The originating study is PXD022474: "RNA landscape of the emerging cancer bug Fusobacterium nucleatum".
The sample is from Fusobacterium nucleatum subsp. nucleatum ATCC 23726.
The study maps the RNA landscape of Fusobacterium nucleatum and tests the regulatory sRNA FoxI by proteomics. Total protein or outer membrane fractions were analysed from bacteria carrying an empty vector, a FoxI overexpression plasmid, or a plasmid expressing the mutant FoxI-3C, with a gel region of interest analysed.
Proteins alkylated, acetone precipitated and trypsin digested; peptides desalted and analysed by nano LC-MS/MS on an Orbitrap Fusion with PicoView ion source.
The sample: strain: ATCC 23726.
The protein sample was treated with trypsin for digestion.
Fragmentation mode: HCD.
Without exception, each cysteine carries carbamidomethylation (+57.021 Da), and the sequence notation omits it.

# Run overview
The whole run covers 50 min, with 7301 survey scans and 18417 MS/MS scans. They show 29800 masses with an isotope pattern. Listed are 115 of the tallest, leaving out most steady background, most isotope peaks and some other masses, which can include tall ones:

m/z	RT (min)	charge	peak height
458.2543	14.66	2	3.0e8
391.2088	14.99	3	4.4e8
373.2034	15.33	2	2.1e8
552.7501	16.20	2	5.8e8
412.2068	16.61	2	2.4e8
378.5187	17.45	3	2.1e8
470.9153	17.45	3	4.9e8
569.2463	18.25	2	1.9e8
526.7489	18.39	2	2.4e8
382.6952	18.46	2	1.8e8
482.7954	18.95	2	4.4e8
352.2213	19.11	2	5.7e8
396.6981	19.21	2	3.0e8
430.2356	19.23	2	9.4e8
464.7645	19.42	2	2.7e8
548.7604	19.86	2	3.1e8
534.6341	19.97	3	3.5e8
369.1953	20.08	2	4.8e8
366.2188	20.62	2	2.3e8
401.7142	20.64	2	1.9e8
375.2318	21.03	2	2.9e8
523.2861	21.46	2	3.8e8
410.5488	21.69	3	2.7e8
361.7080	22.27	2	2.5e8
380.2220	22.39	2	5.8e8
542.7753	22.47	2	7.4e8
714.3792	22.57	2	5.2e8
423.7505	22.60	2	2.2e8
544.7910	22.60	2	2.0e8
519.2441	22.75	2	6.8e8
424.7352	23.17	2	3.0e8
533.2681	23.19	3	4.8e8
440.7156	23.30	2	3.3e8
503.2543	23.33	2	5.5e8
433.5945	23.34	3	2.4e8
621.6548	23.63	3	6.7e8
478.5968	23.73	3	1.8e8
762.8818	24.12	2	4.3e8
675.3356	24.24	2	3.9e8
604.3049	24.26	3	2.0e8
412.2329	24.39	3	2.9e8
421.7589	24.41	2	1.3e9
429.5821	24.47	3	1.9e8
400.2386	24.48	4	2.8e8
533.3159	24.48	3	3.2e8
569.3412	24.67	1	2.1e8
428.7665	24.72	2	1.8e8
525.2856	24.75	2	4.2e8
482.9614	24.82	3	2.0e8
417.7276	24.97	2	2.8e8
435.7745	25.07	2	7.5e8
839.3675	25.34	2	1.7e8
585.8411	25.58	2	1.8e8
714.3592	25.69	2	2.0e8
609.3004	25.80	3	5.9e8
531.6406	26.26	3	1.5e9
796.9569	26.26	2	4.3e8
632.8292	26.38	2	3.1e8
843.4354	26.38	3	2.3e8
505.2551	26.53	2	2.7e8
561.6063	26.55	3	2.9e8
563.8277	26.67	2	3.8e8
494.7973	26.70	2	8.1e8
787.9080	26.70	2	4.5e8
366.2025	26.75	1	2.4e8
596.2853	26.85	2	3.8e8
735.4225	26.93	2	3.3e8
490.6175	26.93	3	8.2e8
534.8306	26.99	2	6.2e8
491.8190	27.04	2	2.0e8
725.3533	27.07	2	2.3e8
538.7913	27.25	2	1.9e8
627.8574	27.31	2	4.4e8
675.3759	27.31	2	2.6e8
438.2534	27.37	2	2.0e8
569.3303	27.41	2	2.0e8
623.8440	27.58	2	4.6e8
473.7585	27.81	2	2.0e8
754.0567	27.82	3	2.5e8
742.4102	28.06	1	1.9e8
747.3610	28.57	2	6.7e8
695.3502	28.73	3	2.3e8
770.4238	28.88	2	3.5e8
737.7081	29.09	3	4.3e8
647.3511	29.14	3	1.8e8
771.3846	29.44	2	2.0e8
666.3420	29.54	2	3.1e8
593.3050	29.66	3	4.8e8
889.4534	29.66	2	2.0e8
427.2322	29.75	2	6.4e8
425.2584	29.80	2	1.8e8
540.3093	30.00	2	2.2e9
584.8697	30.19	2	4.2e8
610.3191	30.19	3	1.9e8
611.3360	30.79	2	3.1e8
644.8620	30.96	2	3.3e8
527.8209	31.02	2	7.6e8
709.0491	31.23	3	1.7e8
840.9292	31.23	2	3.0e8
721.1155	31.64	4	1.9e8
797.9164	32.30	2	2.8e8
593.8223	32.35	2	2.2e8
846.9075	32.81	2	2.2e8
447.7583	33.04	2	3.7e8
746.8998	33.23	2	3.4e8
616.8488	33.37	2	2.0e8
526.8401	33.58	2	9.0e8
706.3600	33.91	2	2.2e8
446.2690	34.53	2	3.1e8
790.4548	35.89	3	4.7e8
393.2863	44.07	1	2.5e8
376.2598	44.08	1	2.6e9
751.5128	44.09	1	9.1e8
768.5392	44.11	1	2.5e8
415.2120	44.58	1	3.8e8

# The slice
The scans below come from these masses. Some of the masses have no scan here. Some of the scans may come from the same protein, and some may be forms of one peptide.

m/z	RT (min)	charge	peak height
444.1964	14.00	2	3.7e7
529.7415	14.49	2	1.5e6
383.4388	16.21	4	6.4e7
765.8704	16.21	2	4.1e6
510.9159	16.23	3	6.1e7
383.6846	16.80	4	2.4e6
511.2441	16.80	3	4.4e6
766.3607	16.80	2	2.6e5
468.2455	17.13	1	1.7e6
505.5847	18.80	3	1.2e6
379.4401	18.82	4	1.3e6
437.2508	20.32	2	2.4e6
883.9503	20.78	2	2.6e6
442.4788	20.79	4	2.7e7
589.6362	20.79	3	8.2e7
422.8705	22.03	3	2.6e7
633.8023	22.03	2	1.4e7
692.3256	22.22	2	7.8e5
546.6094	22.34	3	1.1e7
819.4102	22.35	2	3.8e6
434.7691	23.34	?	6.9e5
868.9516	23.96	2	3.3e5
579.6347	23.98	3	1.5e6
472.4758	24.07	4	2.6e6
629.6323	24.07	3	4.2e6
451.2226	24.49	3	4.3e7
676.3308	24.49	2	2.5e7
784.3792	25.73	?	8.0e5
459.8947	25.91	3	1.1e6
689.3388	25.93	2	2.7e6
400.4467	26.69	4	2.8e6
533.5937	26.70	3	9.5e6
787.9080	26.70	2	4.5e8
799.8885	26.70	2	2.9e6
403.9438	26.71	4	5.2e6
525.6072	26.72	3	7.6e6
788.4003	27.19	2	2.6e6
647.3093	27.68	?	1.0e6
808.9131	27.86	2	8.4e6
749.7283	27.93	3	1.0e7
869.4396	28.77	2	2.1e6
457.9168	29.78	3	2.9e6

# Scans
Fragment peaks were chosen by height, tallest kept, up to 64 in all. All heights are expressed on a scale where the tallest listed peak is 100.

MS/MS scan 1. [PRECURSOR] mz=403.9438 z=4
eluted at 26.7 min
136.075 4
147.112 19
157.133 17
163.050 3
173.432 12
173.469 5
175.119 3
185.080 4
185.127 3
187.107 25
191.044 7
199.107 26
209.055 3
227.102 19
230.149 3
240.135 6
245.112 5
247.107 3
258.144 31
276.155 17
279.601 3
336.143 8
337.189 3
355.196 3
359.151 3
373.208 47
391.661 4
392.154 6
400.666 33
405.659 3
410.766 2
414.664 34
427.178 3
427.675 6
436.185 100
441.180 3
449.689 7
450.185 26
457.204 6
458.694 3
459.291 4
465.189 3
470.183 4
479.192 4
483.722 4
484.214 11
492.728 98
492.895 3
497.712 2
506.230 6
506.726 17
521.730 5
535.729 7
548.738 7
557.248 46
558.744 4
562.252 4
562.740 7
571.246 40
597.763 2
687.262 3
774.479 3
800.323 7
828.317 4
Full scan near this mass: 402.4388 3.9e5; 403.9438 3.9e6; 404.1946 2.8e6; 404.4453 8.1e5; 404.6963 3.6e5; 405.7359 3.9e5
Fragment assignments:
* 136.075 = imm Y
* 147.112 = y1
* 157.133 = a2
* 185.127 = b2
* 187.107 = y3++
* 258.144 = y2-H2O
* 276.155 = y2
* 355.196 = y3-H2O
* 373.208 = y3
* 800.323 = a7
* 828.317 = b7
Likeliest peptide: AIEQGYQALEVPEK plus a calcium ion in place of two protons (+37.947 Da), site not determined - 40%; else other - 60%
Source protein: Acyl-CoA dehydrogenase, C-terminal domain protein (acdA, D5REL3), if the peptide is right

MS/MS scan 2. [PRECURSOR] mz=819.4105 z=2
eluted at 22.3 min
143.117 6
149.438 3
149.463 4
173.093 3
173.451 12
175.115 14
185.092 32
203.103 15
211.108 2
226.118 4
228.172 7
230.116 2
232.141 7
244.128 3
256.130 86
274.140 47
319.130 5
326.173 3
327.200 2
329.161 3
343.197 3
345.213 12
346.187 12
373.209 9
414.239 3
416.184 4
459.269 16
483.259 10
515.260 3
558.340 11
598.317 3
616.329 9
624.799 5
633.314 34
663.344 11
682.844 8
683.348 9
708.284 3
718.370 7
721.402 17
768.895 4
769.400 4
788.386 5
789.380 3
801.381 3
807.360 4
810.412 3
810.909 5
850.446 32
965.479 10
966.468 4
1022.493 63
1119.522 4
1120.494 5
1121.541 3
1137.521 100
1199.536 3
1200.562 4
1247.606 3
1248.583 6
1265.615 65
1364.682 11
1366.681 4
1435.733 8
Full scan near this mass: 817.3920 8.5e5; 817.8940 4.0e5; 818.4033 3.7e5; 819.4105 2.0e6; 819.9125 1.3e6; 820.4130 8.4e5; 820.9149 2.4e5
Fragment assignments:
* 173.093 = internal TA
* 185.092 = b2-H2O
* 203.103 = b2
* 228.172 = internal VK
* 232.141 = y2
* 244.128 = internal KD
* 256.130 = b3-H2O
* 274.140 = b3
* 329.161 = y3-NH3
* 343.197 = internal VKD
* 345.213 = a4
* 346.187 = y3
* 373.209 = b4
* 414.239 = internal AVKD
* 459.269 = y4
* 558.340 = y5
* 598.317 = b6-H2O
* 616.329 = b6
* 624.799 = y11-NH3++
* 633.314 = y11++
* 682.844 = y12++
* 683.348 = y12++ iso1
* 718.370 = y13++
* 721.402 = y6
* 768.895 = y14++
* 769.400 = y14++ iso1
* 788.386 = b8
* 810.412 = parent-H2O++
* 810.909 = parent-NH3++
* 850.446 = y7
* 965.479 = y8
* 1022.493 = y9
* 1119.522 = y10-H2O
* 1120.494 = y10-NH3
* 1137.521 = y10
* 1247.606 = y11-H2O
* 1248.583 = y11-NH3
* 1265.615 = y11
* 1364.682 = y12
* 1435.733 = y13
Likeliest peptide: TTAVKDGDEYVLNGR - 99%
Source protein: Acyl-CoA dehydrogenase, C-terminal domain protein (acdA, D5REL3)

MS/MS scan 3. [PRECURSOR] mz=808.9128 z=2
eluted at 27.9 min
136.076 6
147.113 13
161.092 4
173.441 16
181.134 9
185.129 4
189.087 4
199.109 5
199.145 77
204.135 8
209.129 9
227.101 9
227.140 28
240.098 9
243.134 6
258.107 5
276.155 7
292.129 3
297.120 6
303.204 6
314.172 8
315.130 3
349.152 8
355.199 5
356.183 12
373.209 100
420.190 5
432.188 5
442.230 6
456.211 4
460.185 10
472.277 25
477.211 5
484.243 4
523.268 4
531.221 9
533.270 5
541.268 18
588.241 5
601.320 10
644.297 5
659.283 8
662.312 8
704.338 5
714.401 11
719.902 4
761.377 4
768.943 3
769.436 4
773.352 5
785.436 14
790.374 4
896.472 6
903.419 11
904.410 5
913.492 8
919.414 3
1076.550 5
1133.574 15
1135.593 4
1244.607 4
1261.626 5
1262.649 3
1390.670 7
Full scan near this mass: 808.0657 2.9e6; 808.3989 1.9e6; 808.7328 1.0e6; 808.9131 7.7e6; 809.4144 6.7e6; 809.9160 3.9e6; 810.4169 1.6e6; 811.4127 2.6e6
Fragment assignments:
* 136.076 = imm Y
* 147.113 = y1
* 185.129 = internal AL
* 199.109 = internal PE-CO
* 199.145 = a2
* 209.129 = b2-H2O
* 227.101 = internal PE
* 227.140 = b2
* 240.098 = internal EQ-H2O
* 243.134 = internal IE
* 258.107 = internal EQ
* 276.155 = y2
* 292.129 = internal YQ
* 297.120 = internal EQG-H2O
* 314.172 = internal ALE
* 315.130 = internal EQG
* 349.152 = internal QGY
* 355.199 = y3-H2O
* 356.183 = b3
* 373.209 = y3
* 420.190 = internal GYQA
* 442.230 = internal QALE
* 472.277 = y4
* 477.211 = internal QGYQ
* 484.243 = b4
* 541.268 = b5
* 601.320 = y5
* 704.338 = b6
* 714.401 = y6
* 785.436 = y7
* 896.472 = y8-NH3
* 903.419 = b8
* 913.492 = y8
* 1076.550 = y9
* 1133.574 = y10
* 1244.607 = b11
* 1261.626 = y11
* 1390.670 = y12
Likeliest peptide: (ac)-AIEQGYQALEVPEK - 85%; else other - 15%
Source protein: Acyl-CoA dehydrogenase, C-terminal domain protein (acdA, D5REL3)

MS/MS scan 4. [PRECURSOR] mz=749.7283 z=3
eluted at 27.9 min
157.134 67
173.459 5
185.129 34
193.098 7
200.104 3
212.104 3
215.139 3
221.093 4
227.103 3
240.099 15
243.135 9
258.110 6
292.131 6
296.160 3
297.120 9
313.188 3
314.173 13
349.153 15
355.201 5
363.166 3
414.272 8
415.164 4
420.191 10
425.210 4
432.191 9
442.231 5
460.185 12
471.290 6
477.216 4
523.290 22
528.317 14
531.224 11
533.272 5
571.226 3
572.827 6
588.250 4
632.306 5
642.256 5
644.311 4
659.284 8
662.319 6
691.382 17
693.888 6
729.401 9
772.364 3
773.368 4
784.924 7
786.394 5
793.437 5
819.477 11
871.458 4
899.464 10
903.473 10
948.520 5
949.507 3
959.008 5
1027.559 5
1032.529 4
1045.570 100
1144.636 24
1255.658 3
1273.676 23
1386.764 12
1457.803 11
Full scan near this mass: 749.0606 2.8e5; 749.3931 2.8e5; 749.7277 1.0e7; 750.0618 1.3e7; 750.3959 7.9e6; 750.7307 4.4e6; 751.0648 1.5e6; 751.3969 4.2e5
Fragment assignments:
* 157.134 = a2
* 185.129 = b2
* 193.098 = internal GY-CO
* 200.104 = internal QA
* 212.104 = internal GGP
* 215.139 = internal IE-CO
* 221.093 = internal GY
* 227.103 = internal PE
* 240.099 = internal EQ-H2O
* 243.135 = internal IE
* 258.110 = internal EQ
* 292.131 = internal YQ
* 296.160 = b3-H2O
* 313.188 = internal QAL
* 314.173 = b3
* 349.153 = internal QGY
* 355.201 = internal PEK
* 363.166 = internal YQA
* 414.272 = y4
* 420.191 = internal GYQA
* 425.210 = b4-NH3
* 442.231 = b4
* 471.290 = y5
* 523.290 = y10++
* 528.317 = y6
* 572.827 = y11++
* 632.306 = internal PEKYGG
* 644.311 = b6-H2O
* 662.319 = b6
* 691.382 = y7
* 693.888 = y13++
* 729.401 = y14++
* 772.364 = b7-H2O
* 784.924 = y15-NH3++
* 793.437 = y15++
* 819.477 = y8
* 903.473 = y17++
* 948.520 = y9
* 959.008 = y18-NH3++
* 1027.559 = y10-H2O
* 1045.570 = y10
* 1144.636 = y11
* 1255.658 = y12-H2O
* 1273.676 = y12
* 1386.764 = y13
* 1457.803 = y14
Likeliest peptide: AIEQGYQALEVPEKYGGPGLK - 99%
Source protein: Acyl-CoA dehydrogenase, C-terminal domain protein (acdA, D5REL3)

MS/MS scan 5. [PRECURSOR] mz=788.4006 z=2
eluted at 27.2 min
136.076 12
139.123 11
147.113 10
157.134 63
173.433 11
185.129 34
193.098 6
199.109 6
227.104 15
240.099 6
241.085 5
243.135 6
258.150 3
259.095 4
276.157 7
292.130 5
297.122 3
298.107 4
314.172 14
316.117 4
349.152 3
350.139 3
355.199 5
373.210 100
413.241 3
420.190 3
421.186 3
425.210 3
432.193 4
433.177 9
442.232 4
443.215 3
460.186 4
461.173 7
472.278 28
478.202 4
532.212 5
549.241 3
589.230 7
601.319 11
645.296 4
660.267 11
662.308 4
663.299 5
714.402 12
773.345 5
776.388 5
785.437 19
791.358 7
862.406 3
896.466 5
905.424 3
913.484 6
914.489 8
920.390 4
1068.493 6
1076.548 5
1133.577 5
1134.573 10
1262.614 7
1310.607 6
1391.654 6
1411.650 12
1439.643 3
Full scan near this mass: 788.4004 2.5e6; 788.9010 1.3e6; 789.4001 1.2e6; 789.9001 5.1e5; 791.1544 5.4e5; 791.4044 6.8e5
Compared with scan 3, the neutral mass is about 41.02 Da lighter. The peaks in common include that scan's y3, y4, y5, y6, y7, y8, y9 and y10. Shifted by that mass: scan 3's b4 to 443.215, b6 to 663.299, b8 to 862.406.
Fragment assignments:
* 136.076 = imm Y
* 147.113 = y1
* 157.134 = a2
* 185.129 = b2
* 199.109 = internal PE-CO
* 227.104 = internal PE
* 243.135 = internal IE
* 259.095 = internal EQ(deam)
* 276.157 = y2
* 292.130 = internal YQ
* 314.172 = b3
* 316.117 = internal EQ(deam)G
* 349.152 = internal GYQ
* 355.199 = y3-H2O
* 373.210 = y3
* 413.241 = internal ALEV
* 420.190 = internal GYQA
* 425.210 = b4-H2O
* 442.232 = internal QALE
* 443.215 = b4
* 472.278 = y4
* 601.319 = y5
* 645.296 = b6-H2O
* 663.299 = b6
* 714.402 = y6
* 773.345 = b7-H2O
* 785.437 = y7
* 791.358 = b7
* 862.406 = b8
* 896.466 = y8-NH3
* 913.484 = y8
* 1076.548 = y9
* 1133.577 = y10
* 1262.614 = y11
* 1391.654 = y12
* 1411.650 = b13-H2O
Likeliest peptide: AIEQ(deam)GYQALEVPEK - 95%
Source protein: Acyl-CoA dehydrogenase, C-terminal domain protein (acdA, D5REL3)

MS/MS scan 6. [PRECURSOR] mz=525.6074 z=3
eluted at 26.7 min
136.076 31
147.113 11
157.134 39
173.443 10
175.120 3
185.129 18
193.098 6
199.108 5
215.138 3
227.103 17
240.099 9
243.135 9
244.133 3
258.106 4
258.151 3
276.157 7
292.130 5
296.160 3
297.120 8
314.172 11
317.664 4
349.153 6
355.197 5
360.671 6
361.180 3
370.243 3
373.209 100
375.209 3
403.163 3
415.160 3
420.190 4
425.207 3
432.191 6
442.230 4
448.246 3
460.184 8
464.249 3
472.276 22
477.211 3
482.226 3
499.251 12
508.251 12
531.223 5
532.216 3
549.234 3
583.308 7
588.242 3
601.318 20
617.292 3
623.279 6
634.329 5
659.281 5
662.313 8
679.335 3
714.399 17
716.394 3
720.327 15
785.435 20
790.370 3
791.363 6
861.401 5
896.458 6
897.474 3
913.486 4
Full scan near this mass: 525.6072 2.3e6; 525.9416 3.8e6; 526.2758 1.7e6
Compared with scan 5, this peptide measures about 0.99 Da lighter. The peaks in common include that scan's y1, y2, y3, y4, y5, y6, y7 and y8. Moved by the same mass: that scan's b4 to 442.230, b6 to 662.313, b7 to 790.370, b8 to 861.401.
Fragment assignments:
* 136.076 = imm Y
* 147.113 = y1
* 157.134 = a2
* 185.129 = b2
* 199.108 = internal PE-CO
* 215.138 = internal IE-CO
* 227.103 = internal PE
* 240.099 = internal EQ-H2O
* 243.135 = internal IE
* 258.106 = internal EQ
* 276.157 = y2
* 292.130 = internal YQ
* 296.160 = b3-H2O
* 314.172 = b3
* 349.153 = internal QGY
* 355.197 = y3-H2O
* 373.209 = y3
* 420.190 = internal GYQA
* 425.207 = b4-NH3
* 442.230 = b4
* 448.246 = y8-H2O++
* 472.276 = y4
* 477.211 = internal QGYQ
* 482.226 = b5-NH3
* 499.251 = b5
* 583.308 = y5-H2O
* 601.318 = y5
* 662.313 = b6
* 714.399 = y6
* 785.435 = y7
* 790.370 = b7
* 861.401 = b8
* 896.458 = y8-NH3
* 913.486 = y8
Likeliest peptide: AIEQGYQALEVPEK - 99%
Source protein: Acyl-CoA dehydrogenase, C-terminal domain protein (acdA, D5REL3)

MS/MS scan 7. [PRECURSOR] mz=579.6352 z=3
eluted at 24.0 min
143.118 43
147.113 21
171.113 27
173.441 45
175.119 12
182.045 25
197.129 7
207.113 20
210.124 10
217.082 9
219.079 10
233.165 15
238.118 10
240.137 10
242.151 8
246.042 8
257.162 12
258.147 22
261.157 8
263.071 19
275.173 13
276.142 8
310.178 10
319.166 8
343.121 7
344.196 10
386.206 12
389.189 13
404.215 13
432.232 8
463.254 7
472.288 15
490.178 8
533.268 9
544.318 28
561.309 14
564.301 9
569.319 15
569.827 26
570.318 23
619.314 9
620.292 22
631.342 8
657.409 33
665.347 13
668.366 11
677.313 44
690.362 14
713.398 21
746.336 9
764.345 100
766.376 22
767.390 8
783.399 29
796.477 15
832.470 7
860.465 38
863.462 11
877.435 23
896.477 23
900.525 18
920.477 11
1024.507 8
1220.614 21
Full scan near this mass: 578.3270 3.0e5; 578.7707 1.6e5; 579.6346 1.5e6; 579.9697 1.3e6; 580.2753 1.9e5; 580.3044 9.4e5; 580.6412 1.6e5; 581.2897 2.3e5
Fragment assignments:
* 143.118 = a2
* 147.113 = y1
* 171.113 = b2
* 197.129 = internal PV
* 217.082 = internal SE
* 219.079 = internal AM(ox)
* 242.151 = b3
* 257.162 = y2-H2O
* 258.147 = y2-NH3
* 275.173 = y2
* 344.196 = internal PVF
* 386.206 = y3-H2O
* 389.189 = b4
* 404.215 = y3
* 544.318 = internal PVFIS
* 620.292 = y5
* 677.313 = y6
* 713.398 = b7
* 746.336 = y7-H2O
* 764.345 = y7
* 796.477 = b8-CH4SO
* 860.465 = b8
* 877.435 = y8
* 1024.507 = y9
* 1220.614 = y11
Likeliest peptide: GLAM(ox)KPVFISGSEEQK - 99%
Source protein: Acyl-CoA dehydrogenase, C-terminal domain protein (acdA, D5REL3)

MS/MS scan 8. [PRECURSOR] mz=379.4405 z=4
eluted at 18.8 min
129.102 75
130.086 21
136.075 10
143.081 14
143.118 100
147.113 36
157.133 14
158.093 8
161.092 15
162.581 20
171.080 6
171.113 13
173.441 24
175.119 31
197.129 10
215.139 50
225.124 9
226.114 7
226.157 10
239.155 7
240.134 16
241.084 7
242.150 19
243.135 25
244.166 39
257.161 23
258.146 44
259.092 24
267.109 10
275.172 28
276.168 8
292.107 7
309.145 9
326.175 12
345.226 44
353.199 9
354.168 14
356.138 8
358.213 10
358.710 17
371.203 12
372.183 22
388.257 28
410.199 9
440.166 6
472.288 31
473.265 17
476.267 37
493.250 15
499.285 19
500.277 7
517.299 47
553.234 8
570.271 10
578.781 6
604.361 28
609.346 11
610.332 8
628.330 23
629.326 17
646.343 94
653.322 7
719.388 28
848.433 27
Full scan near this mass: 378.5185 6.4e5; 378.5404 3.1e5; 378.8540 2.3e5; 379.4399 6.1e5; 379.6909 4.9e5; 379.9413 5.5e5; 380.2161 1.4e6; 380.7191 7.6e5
Fragment assignments:
* 143.118 = a2
* 158.093 = y1-NH3
* 171.113 = b2
* 175.119 = y1
* 240.134 = b3-H2O
* 258.146 = b3
* 345.226 = y3
* 476.267 = y4
* 493.250 = y8++
* 570.271 = y10-NH3++
* 578.781 = y10++
* 604.361 = y5
* 719.388 = y6
* 848.433 = y7
Likeliest peptide: GLSTGNHEDKMGIR - 99%
Source protein: Acyl-CoA dehydrogenase, C-terminal domain protein (acdA, D5REL3)

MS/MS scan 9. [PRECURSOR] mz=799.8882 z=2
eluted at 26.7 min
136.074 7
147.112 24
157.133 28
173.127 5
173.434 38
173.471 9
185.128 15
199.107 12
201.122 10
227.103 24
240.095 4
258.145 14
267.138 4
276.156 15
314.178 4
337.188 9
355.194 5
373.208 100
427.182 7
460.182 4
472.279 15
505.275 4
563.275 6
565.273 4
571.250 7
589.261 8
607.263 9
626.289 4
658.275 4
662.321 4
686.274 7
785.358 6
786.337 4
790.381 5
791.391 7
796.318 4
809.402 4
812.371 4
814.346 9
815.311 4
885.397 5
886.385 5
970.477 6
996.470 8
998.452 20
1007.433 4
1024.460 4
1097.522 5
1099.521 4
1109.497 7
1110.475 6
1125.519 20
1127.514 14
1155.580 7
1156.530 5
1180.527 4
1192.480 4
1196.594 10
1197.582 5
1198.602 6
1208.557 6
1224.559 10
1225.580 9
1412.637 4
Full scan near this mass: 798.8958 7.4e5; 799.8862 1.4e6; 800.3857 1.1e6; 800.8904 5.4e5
Relative to scan 6, this peptide measures about 23.96 Da heavier. The peaks in common include scan 6's b2, b6, b7, y1, y2, y3 and y4. Moved by the same mass: that scan's y7 to 809.402.
Fragment assignments:
* 136.074 = imm Y
* 147.112 = y1
* 157.133 = a2
* 185.128 = b2
* 199.107 = internal PE-CO
* 227.103 = internal PE
* 258.145 = y2-H2O
* 276.156 = y2
* 355.194 = y3-H2O
* 373.208 = y3
* 472.279 = y4
* 607.263 = y5-H2O
* 662.321 = b6
* 790.381 = b7
* 791.391 = y7-H2O
* 809.402 = y7
* 1109.497 = b10-H2O
* 1110.475 = b10-NH3
* 1127.514 = b10
* 1208.557 = b11-H2O
Likeliest peptide: AIEQGYQALEVPEK and an aluminium ion in place of three protons (+23.958 Da), position not fixed by the fragments - 90%
Source protein: Acyl-CoA dehydrogenase, C-terminal domain protein (acdA, D5REL3)

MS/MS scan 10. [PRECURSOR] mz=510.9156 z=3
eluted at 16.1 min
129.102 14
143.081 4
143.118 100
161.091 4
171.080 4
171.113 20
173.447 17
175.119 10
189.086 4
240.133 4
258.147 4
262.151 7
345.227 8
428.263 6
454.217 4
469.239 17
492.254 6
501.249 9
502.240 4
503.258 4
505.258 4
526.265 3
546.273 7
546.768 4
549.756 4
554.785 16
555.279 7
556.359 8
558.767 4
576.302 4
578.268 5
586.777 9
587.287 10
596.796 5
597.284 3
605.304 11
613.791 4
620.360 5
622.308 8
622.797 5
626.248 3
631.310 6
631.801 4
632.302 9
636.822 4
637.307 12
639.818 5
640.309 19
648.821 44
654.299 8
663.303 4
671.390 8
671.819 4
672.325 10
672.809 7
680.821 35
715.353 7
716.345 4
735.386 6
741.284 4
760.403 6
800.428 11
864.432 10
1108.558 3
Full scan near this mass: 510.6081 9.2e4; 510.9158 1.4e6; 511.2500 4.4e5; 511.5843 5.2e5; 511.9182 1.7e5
Against scan 8, the neutral mass is about 15.99 Da heavier. Recurring here: that scan's b2, b3, y1 and y3. Shifted by that mass, divided by the ion's charge: that scan's y5 to 620.360, y6 to 735.386, y7 to 864.432, y8++ to 501.249, y10++ to 586.777.
Fragment assignments:
* 143.118 = a2
* 171.113 = b2
* 175.119 = y1
* 240.133 = b3-H2O
* 258.147 = b3
* 345.227 = y3
* 428.263 = y4-CH4SO
* 454.217 = y12+++
* 501.249 = y8++
* 549.756 = y9-NH3++
* 554.785 = y10-CH4SO++
* 556.359 = y5-CH4SO
* 578.268 = y10-NH3++
* 586.777 = y10++
* 605.304 = y11-CH4SO++
* 620.360 = y5
* 637.307 = y11++
* 648.821 = y12-CH4SO++
* 671.390 = y6-CH4SO
* 671.819 = y12-H2O++
* 680.821 = y12++
* 735.386 = y6
* 800.428 = y7-CH4SO
* 864.432 = y7
* 1108.558 = y10-CH4SO
Likeliest peptide: GLSTGNHEDKM(ox)GIR - 99%
Source protein: Acyl-CoA dehydrogenase, C-terminal domain protein (acdA, D5REL3)

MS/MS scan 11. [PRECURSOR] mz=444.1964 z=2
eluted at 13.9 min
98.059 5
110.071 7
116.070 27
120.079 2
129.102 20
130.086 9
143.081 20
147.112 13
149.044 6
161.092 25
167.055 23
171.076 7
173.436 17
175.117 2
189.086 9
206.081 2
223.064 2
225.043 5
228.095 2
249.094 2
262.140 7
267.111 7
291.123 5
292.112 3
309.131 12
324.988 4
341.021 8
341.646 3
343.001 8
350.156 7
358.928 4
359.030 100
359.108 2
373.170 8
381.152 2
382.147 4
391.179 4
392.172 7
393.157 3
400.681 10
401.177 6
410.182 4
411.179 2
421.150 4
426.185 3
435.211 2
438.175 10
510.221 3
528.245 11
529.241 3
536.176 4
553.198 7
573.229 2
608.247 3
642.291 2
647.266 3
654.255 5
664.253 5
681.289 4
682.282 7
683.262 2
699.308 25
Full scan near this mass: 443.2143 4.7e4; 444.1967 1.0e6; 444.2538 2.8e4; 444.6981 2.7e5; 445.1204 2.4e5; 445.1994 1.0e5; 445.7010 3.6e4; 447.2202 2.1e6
Fragment assignments:
* 110.071 = imm H
* 129.102 = y1-H2O
* 130.086 = y1-NH3
* 147.112 = y1
* 161.092 = a2
* 171.076 = b2-H2O
* 189.086 = b2
* 228.095 = b3-H2O
* 262.140 = y2
* 309.131 = internal GNH
* 341.646 = y6-NH3++
* 350.156 = y6++
* 373.170 = y3-H2O
* 381.152 = internal NHE
* 391.179 = y3
* 392.172 = y7-NH3++
* 400.681 = y7++
* 438.175 = internal GNHE
* 510.221 = y4-H2O
* 528.245 = y4
* 608.247 = b6-H2O
* 642.291 = y5
* 681.289 = y6-H2O
* 682.282 = y6-NH3
* 699.308 = y6
Likeliest peptide: STGNHEDK - 99%
Source protein: Acyl-CoA dehydrogenase, C-terminal domain protein (acdA, D5REL3)

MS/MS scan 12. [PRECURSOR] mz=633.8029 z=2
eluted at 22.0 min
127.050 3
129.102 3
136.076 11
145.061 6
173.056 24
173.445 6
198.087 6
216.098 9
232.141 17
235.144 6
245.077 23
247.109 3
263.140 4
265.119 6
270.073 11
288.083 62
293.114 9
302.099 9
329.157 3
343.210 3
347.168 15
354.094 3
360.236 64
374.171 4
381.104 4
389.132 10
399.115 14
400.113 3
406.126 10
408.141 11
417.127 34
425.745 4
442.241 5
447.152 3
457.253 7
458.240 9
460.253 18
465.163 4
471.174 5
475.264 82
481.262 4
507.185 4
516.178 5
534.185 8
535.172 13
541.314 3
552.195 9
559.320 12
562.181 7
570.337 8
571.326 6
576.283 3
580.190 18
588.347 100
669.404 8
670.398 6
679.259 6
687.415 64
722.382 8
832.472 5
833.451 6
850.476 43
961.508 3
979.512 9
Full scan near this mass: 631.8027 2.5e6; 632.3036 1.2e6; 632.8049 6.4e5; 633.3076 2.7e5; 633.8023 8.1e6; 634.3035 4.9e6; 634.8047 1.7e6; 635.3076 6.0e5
Fragment assignments:
* 129.102 = y1-H2O
* 136.076 = imm Y
* 145.061 = a2
* 173.056 = b2
* 235.144 = internal YV-CO
* 245.077 = internal DE
* 263.140 = internal YV
* 265.119 = internal EY-CO
* 270.073 = b3-H2O
* 288.083 = b3
* 293.114 = internal EY
* 302.099 = internal GDE
* 329.157 = internal N(deam)GR
* 343.210 = y3-NH3
* 360.236 = y3
* 389.132 = a4
* 399.115 = b4-H2O
* 408.141 = internal DEY
* 417.127 = b4
* 425.745 = y7++
* 442.241 = internal LN(deam)GR
* 457.253 = y4-H2O
* 458.240 = y4-NH3
* 465.163 = internal GDEY
* 475.264 = y4
* 481.262 = y8-H2O++
* 552.195 = a5
* 562.181 = b5-H2O
* 571.326 = y5-NH3
* 580.190 = b5
* 588.347 = y5
* 679.259 = b6
* 687.415 = y6
* 833.451 = y7-NH3
* 850.476 = y7
* 961.508 = y8-H2O
Likeliest peptide: DGDEYVLN(deam)GRK - 99%
Source protein: Acyl-CoA dehydrogenase, C-terminal domain protein (acdA, D5REL3)

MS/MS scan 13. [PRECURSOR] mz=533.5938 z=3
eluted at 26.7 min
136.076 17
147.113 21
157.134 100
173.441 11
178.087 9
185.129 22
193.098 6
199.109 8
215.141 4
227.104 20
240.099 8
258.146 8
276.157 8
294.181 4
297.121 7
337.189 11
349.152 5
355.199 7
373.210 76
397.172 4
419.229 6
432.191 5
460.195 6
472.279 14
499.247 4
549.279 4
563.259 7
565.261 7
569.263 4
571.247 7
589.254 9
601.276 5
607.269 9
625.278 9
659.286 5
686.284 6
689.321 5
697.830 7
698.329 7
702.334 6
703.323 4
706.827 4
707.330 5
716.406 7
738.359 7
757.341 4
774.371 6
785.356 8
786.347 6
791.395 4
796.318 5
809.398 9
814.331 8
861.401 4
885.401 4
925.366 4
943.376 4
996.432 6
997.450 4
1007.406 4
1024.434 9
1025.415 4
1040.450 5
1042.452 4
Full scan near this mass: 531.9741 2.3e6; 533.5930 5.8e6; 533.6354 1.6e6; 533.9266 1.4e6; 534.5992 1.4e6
Same neutral mass as scan 9, in a different charge state and at about the same time. The peaks in common include that scan's b2, y1, y2, y3, y4 and y7.
Fragment assignments:
* 136.076 = imm Y
* 147.113 = y1
* 157.134 = a2
* 185.129 = b2
* 199.109 = internal PE-CO
* 227.104 = internal PE
* 258.146 = y2-H2O
* 276.157 = y2
* 349.152 = internal QGY
* 355.199 = y3-H2O
* 373.210 = y3
* 472.279 = y4
* 499.247 = b5
* 607.269 = y5-H2O
* 625.278 = y5
* 738.359 = y6
* 791.395 = y7-H2O
* 809.398 = y7
* 861.401 = b8
Likeliest peptide: AIEQGYQALEVPEK, carrying an aluminium ion in place of three protons (+23.958 Da) at an undetermined site - 90%
Source protein: Acyl-CoA dehydrogenase, C-terminal domain protein (acdA, D5REL3)

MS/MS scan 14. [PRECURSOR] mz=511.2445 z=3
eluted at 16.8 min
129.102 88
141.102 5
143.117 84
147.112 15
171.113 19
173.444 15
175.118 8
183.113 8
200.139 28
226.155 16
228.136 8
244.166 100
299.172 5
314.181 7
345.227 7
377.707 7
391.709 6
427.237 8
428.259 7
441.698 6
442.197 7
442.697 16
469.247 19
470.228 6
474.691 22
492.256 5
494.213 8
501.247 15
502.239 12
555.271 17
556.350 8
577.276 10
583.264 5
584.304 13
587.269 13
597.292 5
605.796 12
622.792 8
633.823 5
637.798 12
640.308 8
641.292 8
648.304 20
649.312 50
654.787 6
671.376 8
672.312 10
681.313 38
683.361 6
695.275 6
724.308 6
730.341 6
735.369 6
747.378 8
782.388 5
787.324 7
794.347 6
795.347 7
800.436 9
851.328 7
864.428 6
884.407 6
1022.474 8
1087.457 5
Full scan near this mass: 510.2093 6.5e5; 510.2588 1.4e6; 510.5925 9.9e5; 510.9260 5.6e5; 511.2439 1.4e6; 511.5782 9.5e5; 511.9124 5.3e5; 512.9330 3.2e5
Compared with scan 10, this peptide measures about 0.99 Da heavier. Recurring here: that scan's b2, y1, y3, y6, y7 and y8++. Moved by the same mass, divided by the ion's charge: scan 10's y10++ to 587.269, y11++ to 637.798, y12++ to 681.313.
Fragment assignments:
* 143.117 = a2
* 171.113 = b2
* 175.118 = y1
* 345.227 = y3
* 469.247 = y8-CH4SO++
* 492.256 = y4
* 501.247 = y8++
* 555.271 = y10-CH4SO++
* 587.269 = y10++
* 605.796 = y11-CH4SO++
* 637.798 = y11++
* 649.312 = y12-CH4SO++
* 672.312 = y12-H2O++
* 681.313 = y12++
* 735.369 = y6
* 864.428 = y7
* 1022.474 = b10-H2O
Likeliest peptide: GLSTGN(deam)HEDKM(ox)GIR - 98%
Source protein: Acyl-CoA dehydrogenase, C-terminal domain protein (acdA, D5REL3)

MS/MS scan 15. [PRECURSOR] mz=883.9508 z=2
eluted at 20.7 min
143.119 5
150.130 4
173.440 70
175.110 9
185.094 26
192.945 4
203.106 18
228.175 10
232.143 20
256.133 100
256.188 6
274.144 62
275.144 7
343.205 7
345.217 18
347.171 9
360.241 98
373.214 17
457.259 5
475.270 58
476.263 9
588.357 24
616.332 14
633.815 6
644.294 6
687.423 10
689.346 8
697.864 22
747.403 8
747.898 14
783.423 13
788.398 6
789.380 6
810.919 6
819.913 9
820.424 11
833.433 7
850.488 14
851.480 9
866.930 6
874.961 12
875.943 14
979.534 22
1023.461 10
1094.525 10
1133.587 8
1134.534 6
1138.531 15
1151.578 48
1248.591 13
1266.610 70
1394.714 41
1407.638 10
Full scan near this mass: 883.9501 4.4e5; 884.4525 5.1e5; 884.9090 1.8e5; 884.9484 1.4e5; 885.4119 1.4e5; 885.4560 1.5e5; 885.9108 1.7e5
Relative to scan 12, this peptide measures about 500.30 Da heavier. Recurring here: that scan's y3, y4, y5, y6 and y7.
Fragment assignments:
* 175.110 = a2
* 185.094 = b2-H2O
* 203.106 = b2
* 228.175 = internal VK
* 256.133 = b3-H2O
* 274.144 = b3
* 343.205 = internal VKD
* 345.217 = a4
* 360.241 = y3
* 373.214 = b4
* 457.259 = y4-H2O
* 475.270 = y4
* 588.357 = y5
* 616.332 = b6
* 633.815 = y11++
* 687.423 = y6
* 689.346 = y12-NH3++
* 697.864 = y12++
* 747.403 = y13++
* 788.398 = b8
* 810.919 = b15++
* 833.433 = y15++
* 850.488 = y7
* 874.961 = parent-H2O++
* 979.534 = y8
* 1133.587 = y10-H2O
* 1151.578 = y10
* 1248.591 = y11-H2O
* 1266.610 = y11
* 1394.714 = y12
Likeliest peptide: TTAVKDGDEYVLN(deam)GRK - 99%
Source protein: Acyl-CoA dehydrogenase, C-terminal domain protein (acdA, D5REL3)

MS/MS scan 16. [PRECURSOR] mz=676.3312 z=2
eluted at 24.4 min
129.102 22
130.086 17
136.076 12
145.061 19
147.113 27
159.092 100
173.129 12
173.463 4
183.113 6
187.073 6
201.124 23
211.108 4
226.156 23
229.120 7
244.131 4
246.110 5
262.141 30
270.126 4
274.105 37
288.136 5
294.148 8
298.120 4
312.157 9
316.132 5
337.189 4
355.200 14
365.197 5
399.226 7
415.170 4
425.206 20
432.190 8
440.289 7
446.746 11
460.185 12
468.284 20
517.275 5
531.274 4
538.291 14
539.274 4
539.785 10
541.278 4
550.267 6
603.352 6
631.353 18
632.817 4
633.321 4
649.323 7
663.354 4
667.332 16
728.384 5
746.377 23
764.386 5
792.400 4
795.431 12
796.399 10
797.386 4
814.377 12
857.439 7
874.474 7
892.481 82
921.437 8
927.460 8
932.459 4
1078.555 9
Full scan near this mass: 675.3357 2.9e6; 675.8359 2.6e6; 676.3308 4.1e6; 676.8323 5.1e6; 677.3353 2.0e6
Fragment assignments:
* 129.102 = y1-H2O
* 130.086 = y1-NH3
* 136.076 = imm Y
* 145.061 = b2
* 147.113 = y1
* 159.092 = imm W
* 187.073 = internal GE
* 226.156 = internal PK
* 244.131 = y2-H2O
* 246.110 = a3
* 262.141 = y2
* 274.105 = b3
* 288.136 = internal EW-CO
* 298.120 = internal EW-H2O
* 316.132 = internal EW
* 337.189 = internal PKE-H2O
* 355.200 = internal PKE
* 425.206 = y3
* 432.190 = a4
* 446.746 = y7++
* 460.185 = b4
* 468.284 = internal PKEI
* 531.274 = y8-NH3++
* 538.291 = y4
* 539.785 = y8++
* 541.278 = internal EWPK
* 631.353 = internal PKEIY
* 632.817 = y10++
* 633.321 = y10++ iso1
* 649.323 = y5-H2O
* 667.332 = y5
* 746.377 = internal PKEIYD
* 795.431 = y6
* 814.377 = b7
* 874.474 = y7-H2O
* 892.481 = y7
* 927.460 = b8
* 1078.555 = y8
Likeliest peptide: SGEWPKEIYDK - 99%
Source protein: Acyl-CoA dehydrogenase, C-terminal domain protein (acdA, D5REL3)
Another precursor seems to contribute: EVTVEEINAAM(ox)K/2 at m/z 675.34, with b2 229.120, y2 294.148, y5 550.267, y6 663.354, y7 792.400, y8 921.437

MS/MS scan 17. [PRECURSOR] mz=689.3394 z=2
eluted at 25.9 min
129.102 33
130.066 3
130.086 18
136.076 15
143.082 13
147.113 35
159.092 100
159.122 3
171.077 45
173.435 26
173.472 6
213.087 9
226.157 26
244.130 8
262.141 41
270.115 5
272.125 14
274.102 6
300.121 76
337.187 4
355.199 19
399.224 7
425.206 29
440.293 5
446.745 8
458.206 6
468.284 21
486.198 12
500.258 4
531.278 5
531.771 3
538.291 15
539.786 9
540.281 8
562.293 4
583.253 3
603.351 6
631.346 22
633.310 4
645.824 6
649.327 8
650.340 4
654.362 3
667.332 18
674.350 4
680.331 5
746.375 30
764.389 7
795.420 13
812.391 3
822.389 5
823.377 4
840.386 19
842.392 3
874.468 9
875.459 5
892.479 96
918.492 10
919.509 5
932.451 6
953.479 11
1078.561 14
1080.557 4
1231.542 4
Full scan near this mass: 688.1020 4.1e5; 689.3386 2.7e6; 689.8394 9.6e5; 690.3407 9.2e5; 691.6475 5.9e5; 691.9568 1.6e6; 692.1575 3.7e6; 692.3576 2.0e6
Compared with scan 16, the neutral mass is about 26.02 Da heavier. Recurring here: scan 16's y3, y4, y5, y6, y7, y7++, y8 and y8++. Shifted by that mass: that scan's b2 to 171.077, b3 to 300.121, b4 to 486.198, b7 to 840.386, b8 to 953.479.
Fragment assignments:
* 129.102 = y1-H2O
* 130.086 = y1-NH3
* 136.076 = imm Y
* 143.082 = a2
* 147.113 = y1
* 159.092 = imm W
* 171.077 = b2
* 226.157 = internal PK
* 244.130 = y2-H2O
* 262.141 = y2
* 272.125 = a3
* 300.121 = b3
* 337.187 = internal PKE-H2O
* 355.199 = internal PKE
* 425.206 = y3
* 446.745 = y7++
* 458.206 = a4
* 468.284 = internal PKEI
* 486.198 = b4
* 531.278 = y8-NH3++
* 538.291 = y4
* 539.786 = y8++
* 583.253 = b5
* 631.346 = internal PKEIY
* 649.327 = y5-H2O
* 667.332 = y5
* 680.331 = parent-H2O++
* 746.375 = internal PKEIYD
* 795.420 = y6
* 812.391 = a7
* 822.389 = b7-H2O
* 823.377 = b7-NH3
* 840.386 = b7
* 874.468 = y7-H2O
* 875.459 = y7-NH3
* 892.479 = y7
* 953.479 = b8
* 1078.561 = y8
Likeliest peptide: (+26)-SGEWPKEIYDK - 85%; else other - 15%
Source protein: Acyl-CoA dehydrogenase, C-terminal domain protein (acdA, D5REL3)

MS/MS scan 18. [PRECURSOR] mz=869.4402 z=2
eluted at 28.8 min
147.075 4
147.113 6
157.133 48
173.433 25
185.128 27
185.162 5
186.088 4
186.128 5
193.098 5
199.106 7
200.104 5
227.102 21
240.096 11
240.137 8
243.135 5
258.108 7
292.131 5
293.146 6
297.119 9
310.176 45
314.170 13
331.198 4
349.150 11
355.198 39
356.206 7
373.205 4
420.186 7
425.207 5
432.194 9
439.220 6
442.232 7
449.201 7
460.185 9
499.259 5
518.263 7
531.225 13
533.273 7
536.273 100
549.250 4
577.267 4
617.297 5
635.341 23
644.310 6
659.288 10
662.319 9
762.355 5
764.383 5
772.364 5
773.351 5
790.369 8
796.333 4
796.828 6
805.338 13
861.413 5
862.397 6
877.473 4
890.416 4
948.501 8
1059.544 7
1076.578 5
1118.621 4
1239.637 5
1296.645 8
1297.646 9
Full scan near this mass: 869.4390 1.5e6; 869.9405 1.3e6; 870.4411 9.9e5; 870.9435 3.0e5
Against scan 6, the neutral mass is about 163.07 Da heavier. Recurring here: that scan's b2, b3, b4, b5, b6, b7 and b8. Shifted by that mass: scan 6's y1 to 310.176 (y2 here), y2 to 439.220 (y3 here), y3 to 536.273 (y4 here), y4 to 635.341 (y5 here), y5 to 764.383 (y6 here).
Fragment assignments:
* 157.133 = a2
* 185.128 = b2
* 186.088 = internal QG
* 199.106 = internal PE-CO
* 200.104 = internal QA
* 227.102 = internal PE
* 243.135 = internal IE
* 258.108 = internal EQ
* 292.131 = internal YQ
* 293.146 = y2-NH3
* 310.176 = y2
* 314.170 = b3
* 349.150 = internal QGY
* 355.198 = internal PEK
* 420.186 = internal GYQA
* 425.207 = b4-NH3
* 439.220 = y3
* 442.232 = b4
* 499.259 = b5
* 518.263 = y4-H2O
* 536.273 = y4
* 635.341 = y5
* 644.310 = b6-H2O
* 662.319 = b6
* 764.383 = y6
* 772.364 = b7-H2O
* 773.351 = b7-NH3
* 790.369 = b7
* 861.413 = b8
* 877.473 = y7
* 948.501 = y8
* 1059.544 = y9-NH3
* 1076.578 = y9
* 1239.637 = y10
* 1296.645 = y11
* 1297.646 = y11 iso1
Likeliest peptide: AIEQGYQALEVPEKY - 99%
Source protein: Acyl-CoA dehydrogenase, C-terminal domain protein (acdA, D5REL3)

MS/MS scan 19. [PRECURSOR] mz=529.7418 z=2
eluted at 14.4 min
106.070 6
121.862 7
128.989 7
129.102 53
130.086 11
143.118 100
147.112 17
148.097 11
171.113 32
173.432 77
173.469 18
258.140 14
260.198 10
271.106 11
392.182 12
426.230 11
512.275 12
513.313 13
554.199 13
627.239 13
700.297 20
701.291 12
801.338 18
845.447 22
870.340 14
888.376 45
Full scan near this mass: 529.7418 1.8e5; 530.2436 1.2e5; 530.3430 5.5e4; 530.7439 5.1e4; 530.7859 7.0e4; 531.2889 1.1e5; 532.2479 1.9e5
Fragment assignments:
* 129.102 = y1-H2O
* 130.086 = y1-NH3
* 143.118 = a2
* 147.112 = y1
* 171.113 = b2
* 258.140 = b3
* 700.297 = y6
* 801.338 = y7
* 888.376 = y8
Likeliest peptide: GLSTGN(deam)HEDK - 70%; else other - 30%
Source protein: Acyl-CoA dehydrogenase, C-terminal domain protein (acdA, D5REL3), if the peptide is right

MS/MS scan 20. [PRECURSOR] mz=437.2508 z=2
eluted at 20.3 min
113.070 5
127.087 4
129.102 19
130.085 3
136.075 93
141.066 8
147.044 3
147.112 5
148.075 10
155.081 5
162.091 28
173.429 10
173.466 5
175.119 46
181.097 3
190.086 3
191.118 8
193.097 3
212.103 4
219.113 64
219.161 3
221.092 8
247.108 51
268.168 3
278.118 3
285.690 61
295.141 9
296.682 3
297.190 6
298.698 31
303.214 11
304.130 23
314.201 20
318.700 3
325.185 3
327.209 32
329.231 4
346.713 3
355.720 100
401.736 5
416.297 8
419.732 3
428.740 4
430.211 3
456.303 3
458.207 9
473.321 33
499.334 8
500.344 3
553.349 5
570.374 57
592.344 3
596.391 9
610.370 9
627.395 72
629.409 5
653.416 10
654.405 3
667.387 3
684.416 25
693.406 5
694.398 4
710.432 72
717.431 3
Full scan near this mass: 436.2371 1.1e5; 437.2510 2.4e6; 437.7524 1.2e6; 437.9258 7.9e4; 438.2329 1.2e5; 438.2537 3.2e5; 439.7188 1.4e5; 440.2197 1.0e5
Fragment assignments:
* 127.087 = internal GP-CO
* 136.075 = imm Y
* 155.081 = internal GP
* 162.091 = a1
* 175.119 = y1
* 190.086 = b1
* 212.103 = internal GGP
* 219.113 = a2
* 247.108 = b2
* 268.168 = internal PGL
* 285.690 = y5++
* 303.214 = y2
* 304.130 = b3
* 314.201 = y6++
* 325.185 = internal GPGL
* 416.297 = y3
* 428.740 = parent-NH3++
* 430.211 = a5
* 458.207 = b5
* 473.321 = y4
* 553.349 = y5-NH3
* 570.374 = y5
* 610.370 = y6-NH3
* 627.395 = y6
* 667.387 = y7-NH3
* 684.416 = y7
Likeliest peptide: (+26)-YGGPGLKR - 50%; else other - 50%
Source protein: Acyl-CoA dehydrogenase, C-terminal domain protein (acdA, D5REL3), if the peptide is right

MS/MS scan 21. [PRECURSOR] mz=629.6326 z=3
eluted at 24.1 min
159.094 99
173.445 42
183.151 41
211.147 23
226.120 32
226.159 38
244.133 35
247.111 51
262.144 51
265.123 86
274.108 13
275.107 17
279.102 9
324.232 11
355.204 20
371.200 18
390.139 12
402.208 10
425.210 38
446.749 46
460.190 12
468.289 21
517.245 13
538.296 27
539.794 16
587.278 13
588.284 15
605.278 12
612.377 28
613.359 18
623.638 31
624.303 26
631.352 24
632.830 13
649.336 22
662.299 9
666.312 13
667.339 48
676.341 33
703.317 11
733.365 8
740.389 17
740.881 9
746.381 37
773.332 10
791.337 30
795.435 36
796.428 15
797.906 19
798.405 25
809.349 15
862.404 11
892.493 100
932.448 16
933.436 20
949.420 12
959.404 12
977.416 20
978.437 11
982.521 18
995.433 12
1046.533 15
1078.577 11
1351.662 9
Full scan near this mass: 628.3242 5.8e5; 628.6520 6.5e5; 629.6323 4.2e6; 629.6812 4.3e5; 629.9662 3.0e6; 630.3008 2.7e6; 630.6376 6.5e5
Relative to scan 16, this peptide measures about 535.23 Da heavier. Shared peaks include that scan's y4, y5, y6, y7, y7++, y8, y8++ and y10++. Shifted by that mass: scan 16's b3 to 809.349 (b7 here), b4 to 995.433 (b8 here).
Fragment assignments:
* 159.094 = imm W
* 226.159 = internal PK
* 244.133 = y2-H2O
* 262.144 = y2
* 265.123 = a2
* 274.108 = internal SGE
* 275.107 = b2-H2O
* 279.102 = internal YD
* 355.204 = internal PKE
* 390.139 = b3-H2O
* 402.208 = internal KSGE
* 425.210 = y3
* 446.749 = y7++
* 460.190 = internal SGEW
* 468.289 = internal PKEI
* 538.296 = y4
* 539.794 = y8++
* 623.638 = parent-H2O+++
* 631.352 = internal PKEIY
* 632.830 = y10++
* 666.312 = b11-H2O++
* 667.339 = y5
* 676.341 = y11++
* 740.389 = y12++
* 746.381 = internal PKEIYD
* 791.337 = b7-H2O
* 795.435 = y6
* 797.906 = y13++
* 798.405 = y13++ iso1
* 809.349 = b7
* 892.493 = y7
* 977.416 = b8-H2O
* 995.433 = b8
* 1078.577 = y8
* 1351.662 = y11
Likeliest peptide: EYDKSGEWPKEIYDK - 99%
Source protein: Acyl-CoA dehydrogenase, C-terminal domain protein (acdA, D5REL3)

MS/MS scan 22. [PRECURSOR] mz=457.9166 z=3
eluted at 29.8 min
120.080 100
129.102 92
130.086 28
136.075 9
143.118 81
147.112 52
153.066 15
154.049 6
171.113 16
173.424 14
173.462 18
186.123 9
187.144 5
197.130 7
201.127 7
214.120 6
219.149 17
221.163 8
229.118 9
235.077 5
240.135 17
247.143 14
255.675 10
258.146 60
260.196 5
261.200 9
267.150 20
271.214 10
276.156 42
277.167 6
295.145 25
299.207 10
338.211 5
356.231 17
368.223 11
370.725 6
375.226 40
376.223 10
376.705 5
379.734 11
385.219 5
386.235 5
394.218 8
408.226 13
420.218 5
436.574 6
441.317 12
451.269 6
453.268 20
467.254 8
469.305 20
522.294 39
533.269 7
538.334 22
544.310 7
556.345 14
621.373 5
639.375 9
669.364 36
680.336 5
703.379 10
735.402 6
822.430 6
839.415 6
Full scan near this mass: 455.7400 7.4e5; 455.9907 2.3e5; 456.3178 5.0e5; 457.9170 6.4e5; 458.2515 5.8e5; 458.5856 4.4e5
Fragment assignments:
* 120.080 = imm F
* 129.102 = y1-H2O
* 130.086 = y1-NH3
* 143.118 = a2
* 147.112 = y1
* 171.113 = b2
* 186.123 = internal KG
* 219.149 = internal FV-CO
* 229.118 = internal VE
* 235.077 = internal SM(ox)
* 247.143 = internal FV
* 258.146 = y2-H2O
* 267.150 = internal FF-CO
* 271.214 = a3
* 276.156 = y2
* 295.145 = internal FF
* 299.207 = b3
* 356.231 = b4
* 375.226 = y3
* 441.317 = a5
* 469.305 = b5
* 522.294 = y4
* 538.334 = b6-H2O
* 556.345 = b6
* 669.364 = y5
* 703.379 = b7
Likeliest peptide: GLKGISM(ox)FFVEK - 99%
Source protein: Acyl-CoA dehydrogenase, C-terminal domain protein (acdA, D5REL3)

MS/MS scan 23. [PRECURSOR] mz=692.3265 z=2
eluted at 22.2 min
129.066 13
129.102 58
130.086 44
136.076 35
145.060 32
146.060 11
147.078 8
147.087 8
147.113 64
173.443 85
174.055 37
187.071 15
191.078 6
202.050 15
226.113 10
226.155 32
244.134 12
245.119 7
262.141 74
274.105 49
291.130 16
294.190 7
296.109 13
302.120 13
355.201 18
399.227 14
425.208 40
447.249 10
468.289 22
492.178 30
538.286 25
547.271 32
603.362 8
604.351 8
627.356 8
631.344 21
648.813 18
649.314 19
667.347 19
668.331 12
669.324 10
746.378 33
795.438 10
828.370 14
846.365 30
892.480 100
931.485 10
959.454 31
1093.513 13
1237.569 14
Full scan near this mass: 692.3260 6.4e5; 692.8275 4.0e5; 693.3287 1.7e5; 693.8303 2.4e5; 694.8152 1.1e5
Relative to scan 16, this peptide measures about 31.99 Da heavier. Recurring here: that scan's b2, b3, y1, y2, y3, y4, y6 and y7. Moved by the same mass, divided by the ion's charge: that scan's b4 to 492.178, b7 to 846.365, b8 to 959.454, y10++ to 648.813.
Fragment assignments:
* 129.102 = y1-H2O
* 130.086 = y1-NH3
* 136.076 = imm Y
* 145.060 = b2
* 147.113 = y1
* 187.071 = internal GE
* 226.155 = internal PK
* 262.141 = y2
* 274.105 = b3
* 355.201 = internal PKE
* 425.208 = y3
* 492.178 = b4
* 538.286 = y4
* 547.271 = y8-NH3++
* 631.344 = internal PKEIY
* 648.813 = y10++
* 649.314 = y5-H2O
* 746.378 = internal PKEIYD
* 795.438 = y6
* 846.365 = b7
* 892.480 = y7
* 959.454 = b8
* 1093.513 = y8-NH3
Likeliest peptide: SGEW(diox)PKEIYDK - 90%
Source protein: Acyl-CoA dehydrogenase, C-terminal domain protein (acdA, D5REL3)

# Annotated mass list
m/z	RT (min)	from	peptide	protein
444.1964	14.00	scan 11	STGNHEDK	acdA
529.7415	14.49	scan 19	GLSTGN(deam)HEDK (uncertain)	acdA, if the peptide is right
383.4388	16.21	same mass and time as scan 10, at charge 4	GLSTGNHEDKM(ox)GIR	acdA
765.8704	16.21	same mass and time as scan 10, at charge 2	GLSTGNHEDKM(ox)GIR	acdA
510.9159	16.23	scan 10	GLSTGNHEDKM(ox)GIR	acdA
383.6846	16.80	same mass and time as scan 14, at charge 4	GLSTGN(deam)HEDKM(ox)GIR	acdA
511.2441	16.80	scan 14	GLSTGN(deam)HEDKM(ox)GIR	acdA
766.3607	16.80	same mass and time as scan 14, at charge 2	GLSTGN(deam)HEDKM(ox)GIR	acdA
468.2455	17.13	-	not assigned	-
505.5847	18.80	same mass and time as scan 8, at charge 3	GLSTGNHEDKMGIR	acdA
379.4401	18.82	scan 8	GLSTGNHEDKMGIR	acdA
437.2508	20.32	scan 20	(+26)-YGGPGLKR (only a guess)	acdA, if the peptide is right
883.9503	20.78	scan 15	TTAVKDGDEYVLN(deam)GRK	acdA
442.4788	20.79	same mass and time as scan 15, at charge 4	TTAVKDGDEYVLN(deam)GRK	acdA
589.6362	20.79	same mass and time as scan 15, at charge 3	TTAVKDGDEYVLN(deam)GRK	acdA
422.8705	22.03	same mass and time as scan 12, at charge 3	DGDEYVLN(deam)GRK	acdA
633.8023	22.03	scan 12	DGDEYVLN(deam)GRK	acdA
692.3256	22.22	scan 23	SGEW(diox)PKEIYDK	acdA
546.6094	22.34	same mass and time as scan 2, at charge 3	TTAVKDGDEYVLNGR	acdA
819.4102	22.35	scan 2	TTAVKDGDEYVLNGR	acdA
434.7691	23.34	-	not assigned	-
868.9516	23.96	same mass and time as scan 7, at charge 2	GLAM(ox)KPVFISGSEEQK	acdA
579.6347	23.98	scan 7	GLAM(ox)KPVFISGSEEQK	acdA
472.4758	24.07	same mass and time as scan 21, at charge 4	EYDKSGEWPKEIYDK	acdA
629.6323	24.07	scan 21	EYDKSGEWPKEIYDK	acdA
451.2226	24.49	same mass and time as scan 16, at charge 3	SGEWPKEIYDK	acdA
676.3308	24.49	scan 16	SGEWPKEIYDK	acdA
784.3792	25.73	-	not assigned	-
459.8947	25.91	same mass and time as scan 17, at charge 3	(+26)-SGEWPKEIYDK	acdA
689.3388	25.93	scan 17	(+26)-SGEWPKEIYDK	acdA
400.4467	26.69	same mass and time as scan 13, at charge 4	AIEQGYQALEVPEK + an aluminium ion in place of three protons (+23.958 Da) (site open)	acdA
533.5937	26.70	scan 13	AIEQGYQALEVPEK + an aluminium ion in place of three protons (+23.958 Da) (site open)	acdA
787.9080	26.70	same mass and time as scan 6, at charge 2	AIEQGYQALEVPEK	acdA
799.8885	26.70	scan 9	AIEQGYQALEVPEK with an aluminium ion in place of three protons (+23.958 Da); the site is not settled	acdA
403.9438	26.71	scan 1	AIEQGYQALEVPEK with a calcium ion in place of two protons (+37.947 Da); the site is not settled (only a guess)	acdA, if the peptide is right
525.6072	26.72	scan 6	AIEQGYQALEVPEK	acdA
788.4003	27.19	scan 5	AIEQ(deam)GYQALEVPEK	acdA
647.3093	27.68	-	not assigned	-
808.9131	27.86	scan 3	(ac)-AIEQGYQALEVPEK	acdA
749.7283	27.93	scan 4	AIEQGYQALEVPEKYGGPGLK	acdA
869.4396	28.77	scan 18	AIEQGYQALEVPEKY	acdA
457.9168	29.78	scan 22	GLKGISM(ox)FFVEK	acdA

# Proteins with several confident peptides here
- Scans 2, 3, 4, 5, 6, 7, 8, 9, 10, 11, 12, 13, 14, 15, 16, 17, 18, 21, 22 and 23: 12 peptides of Acyl-CoA dehydrogenase, C-terminal domain protein (acdA, D5REL3). These scans cover residues 30-65, 91-106, 137-152, 175-186 and 190-203 of its 378 residues. Scans 1, 19 and 20 may belong here too.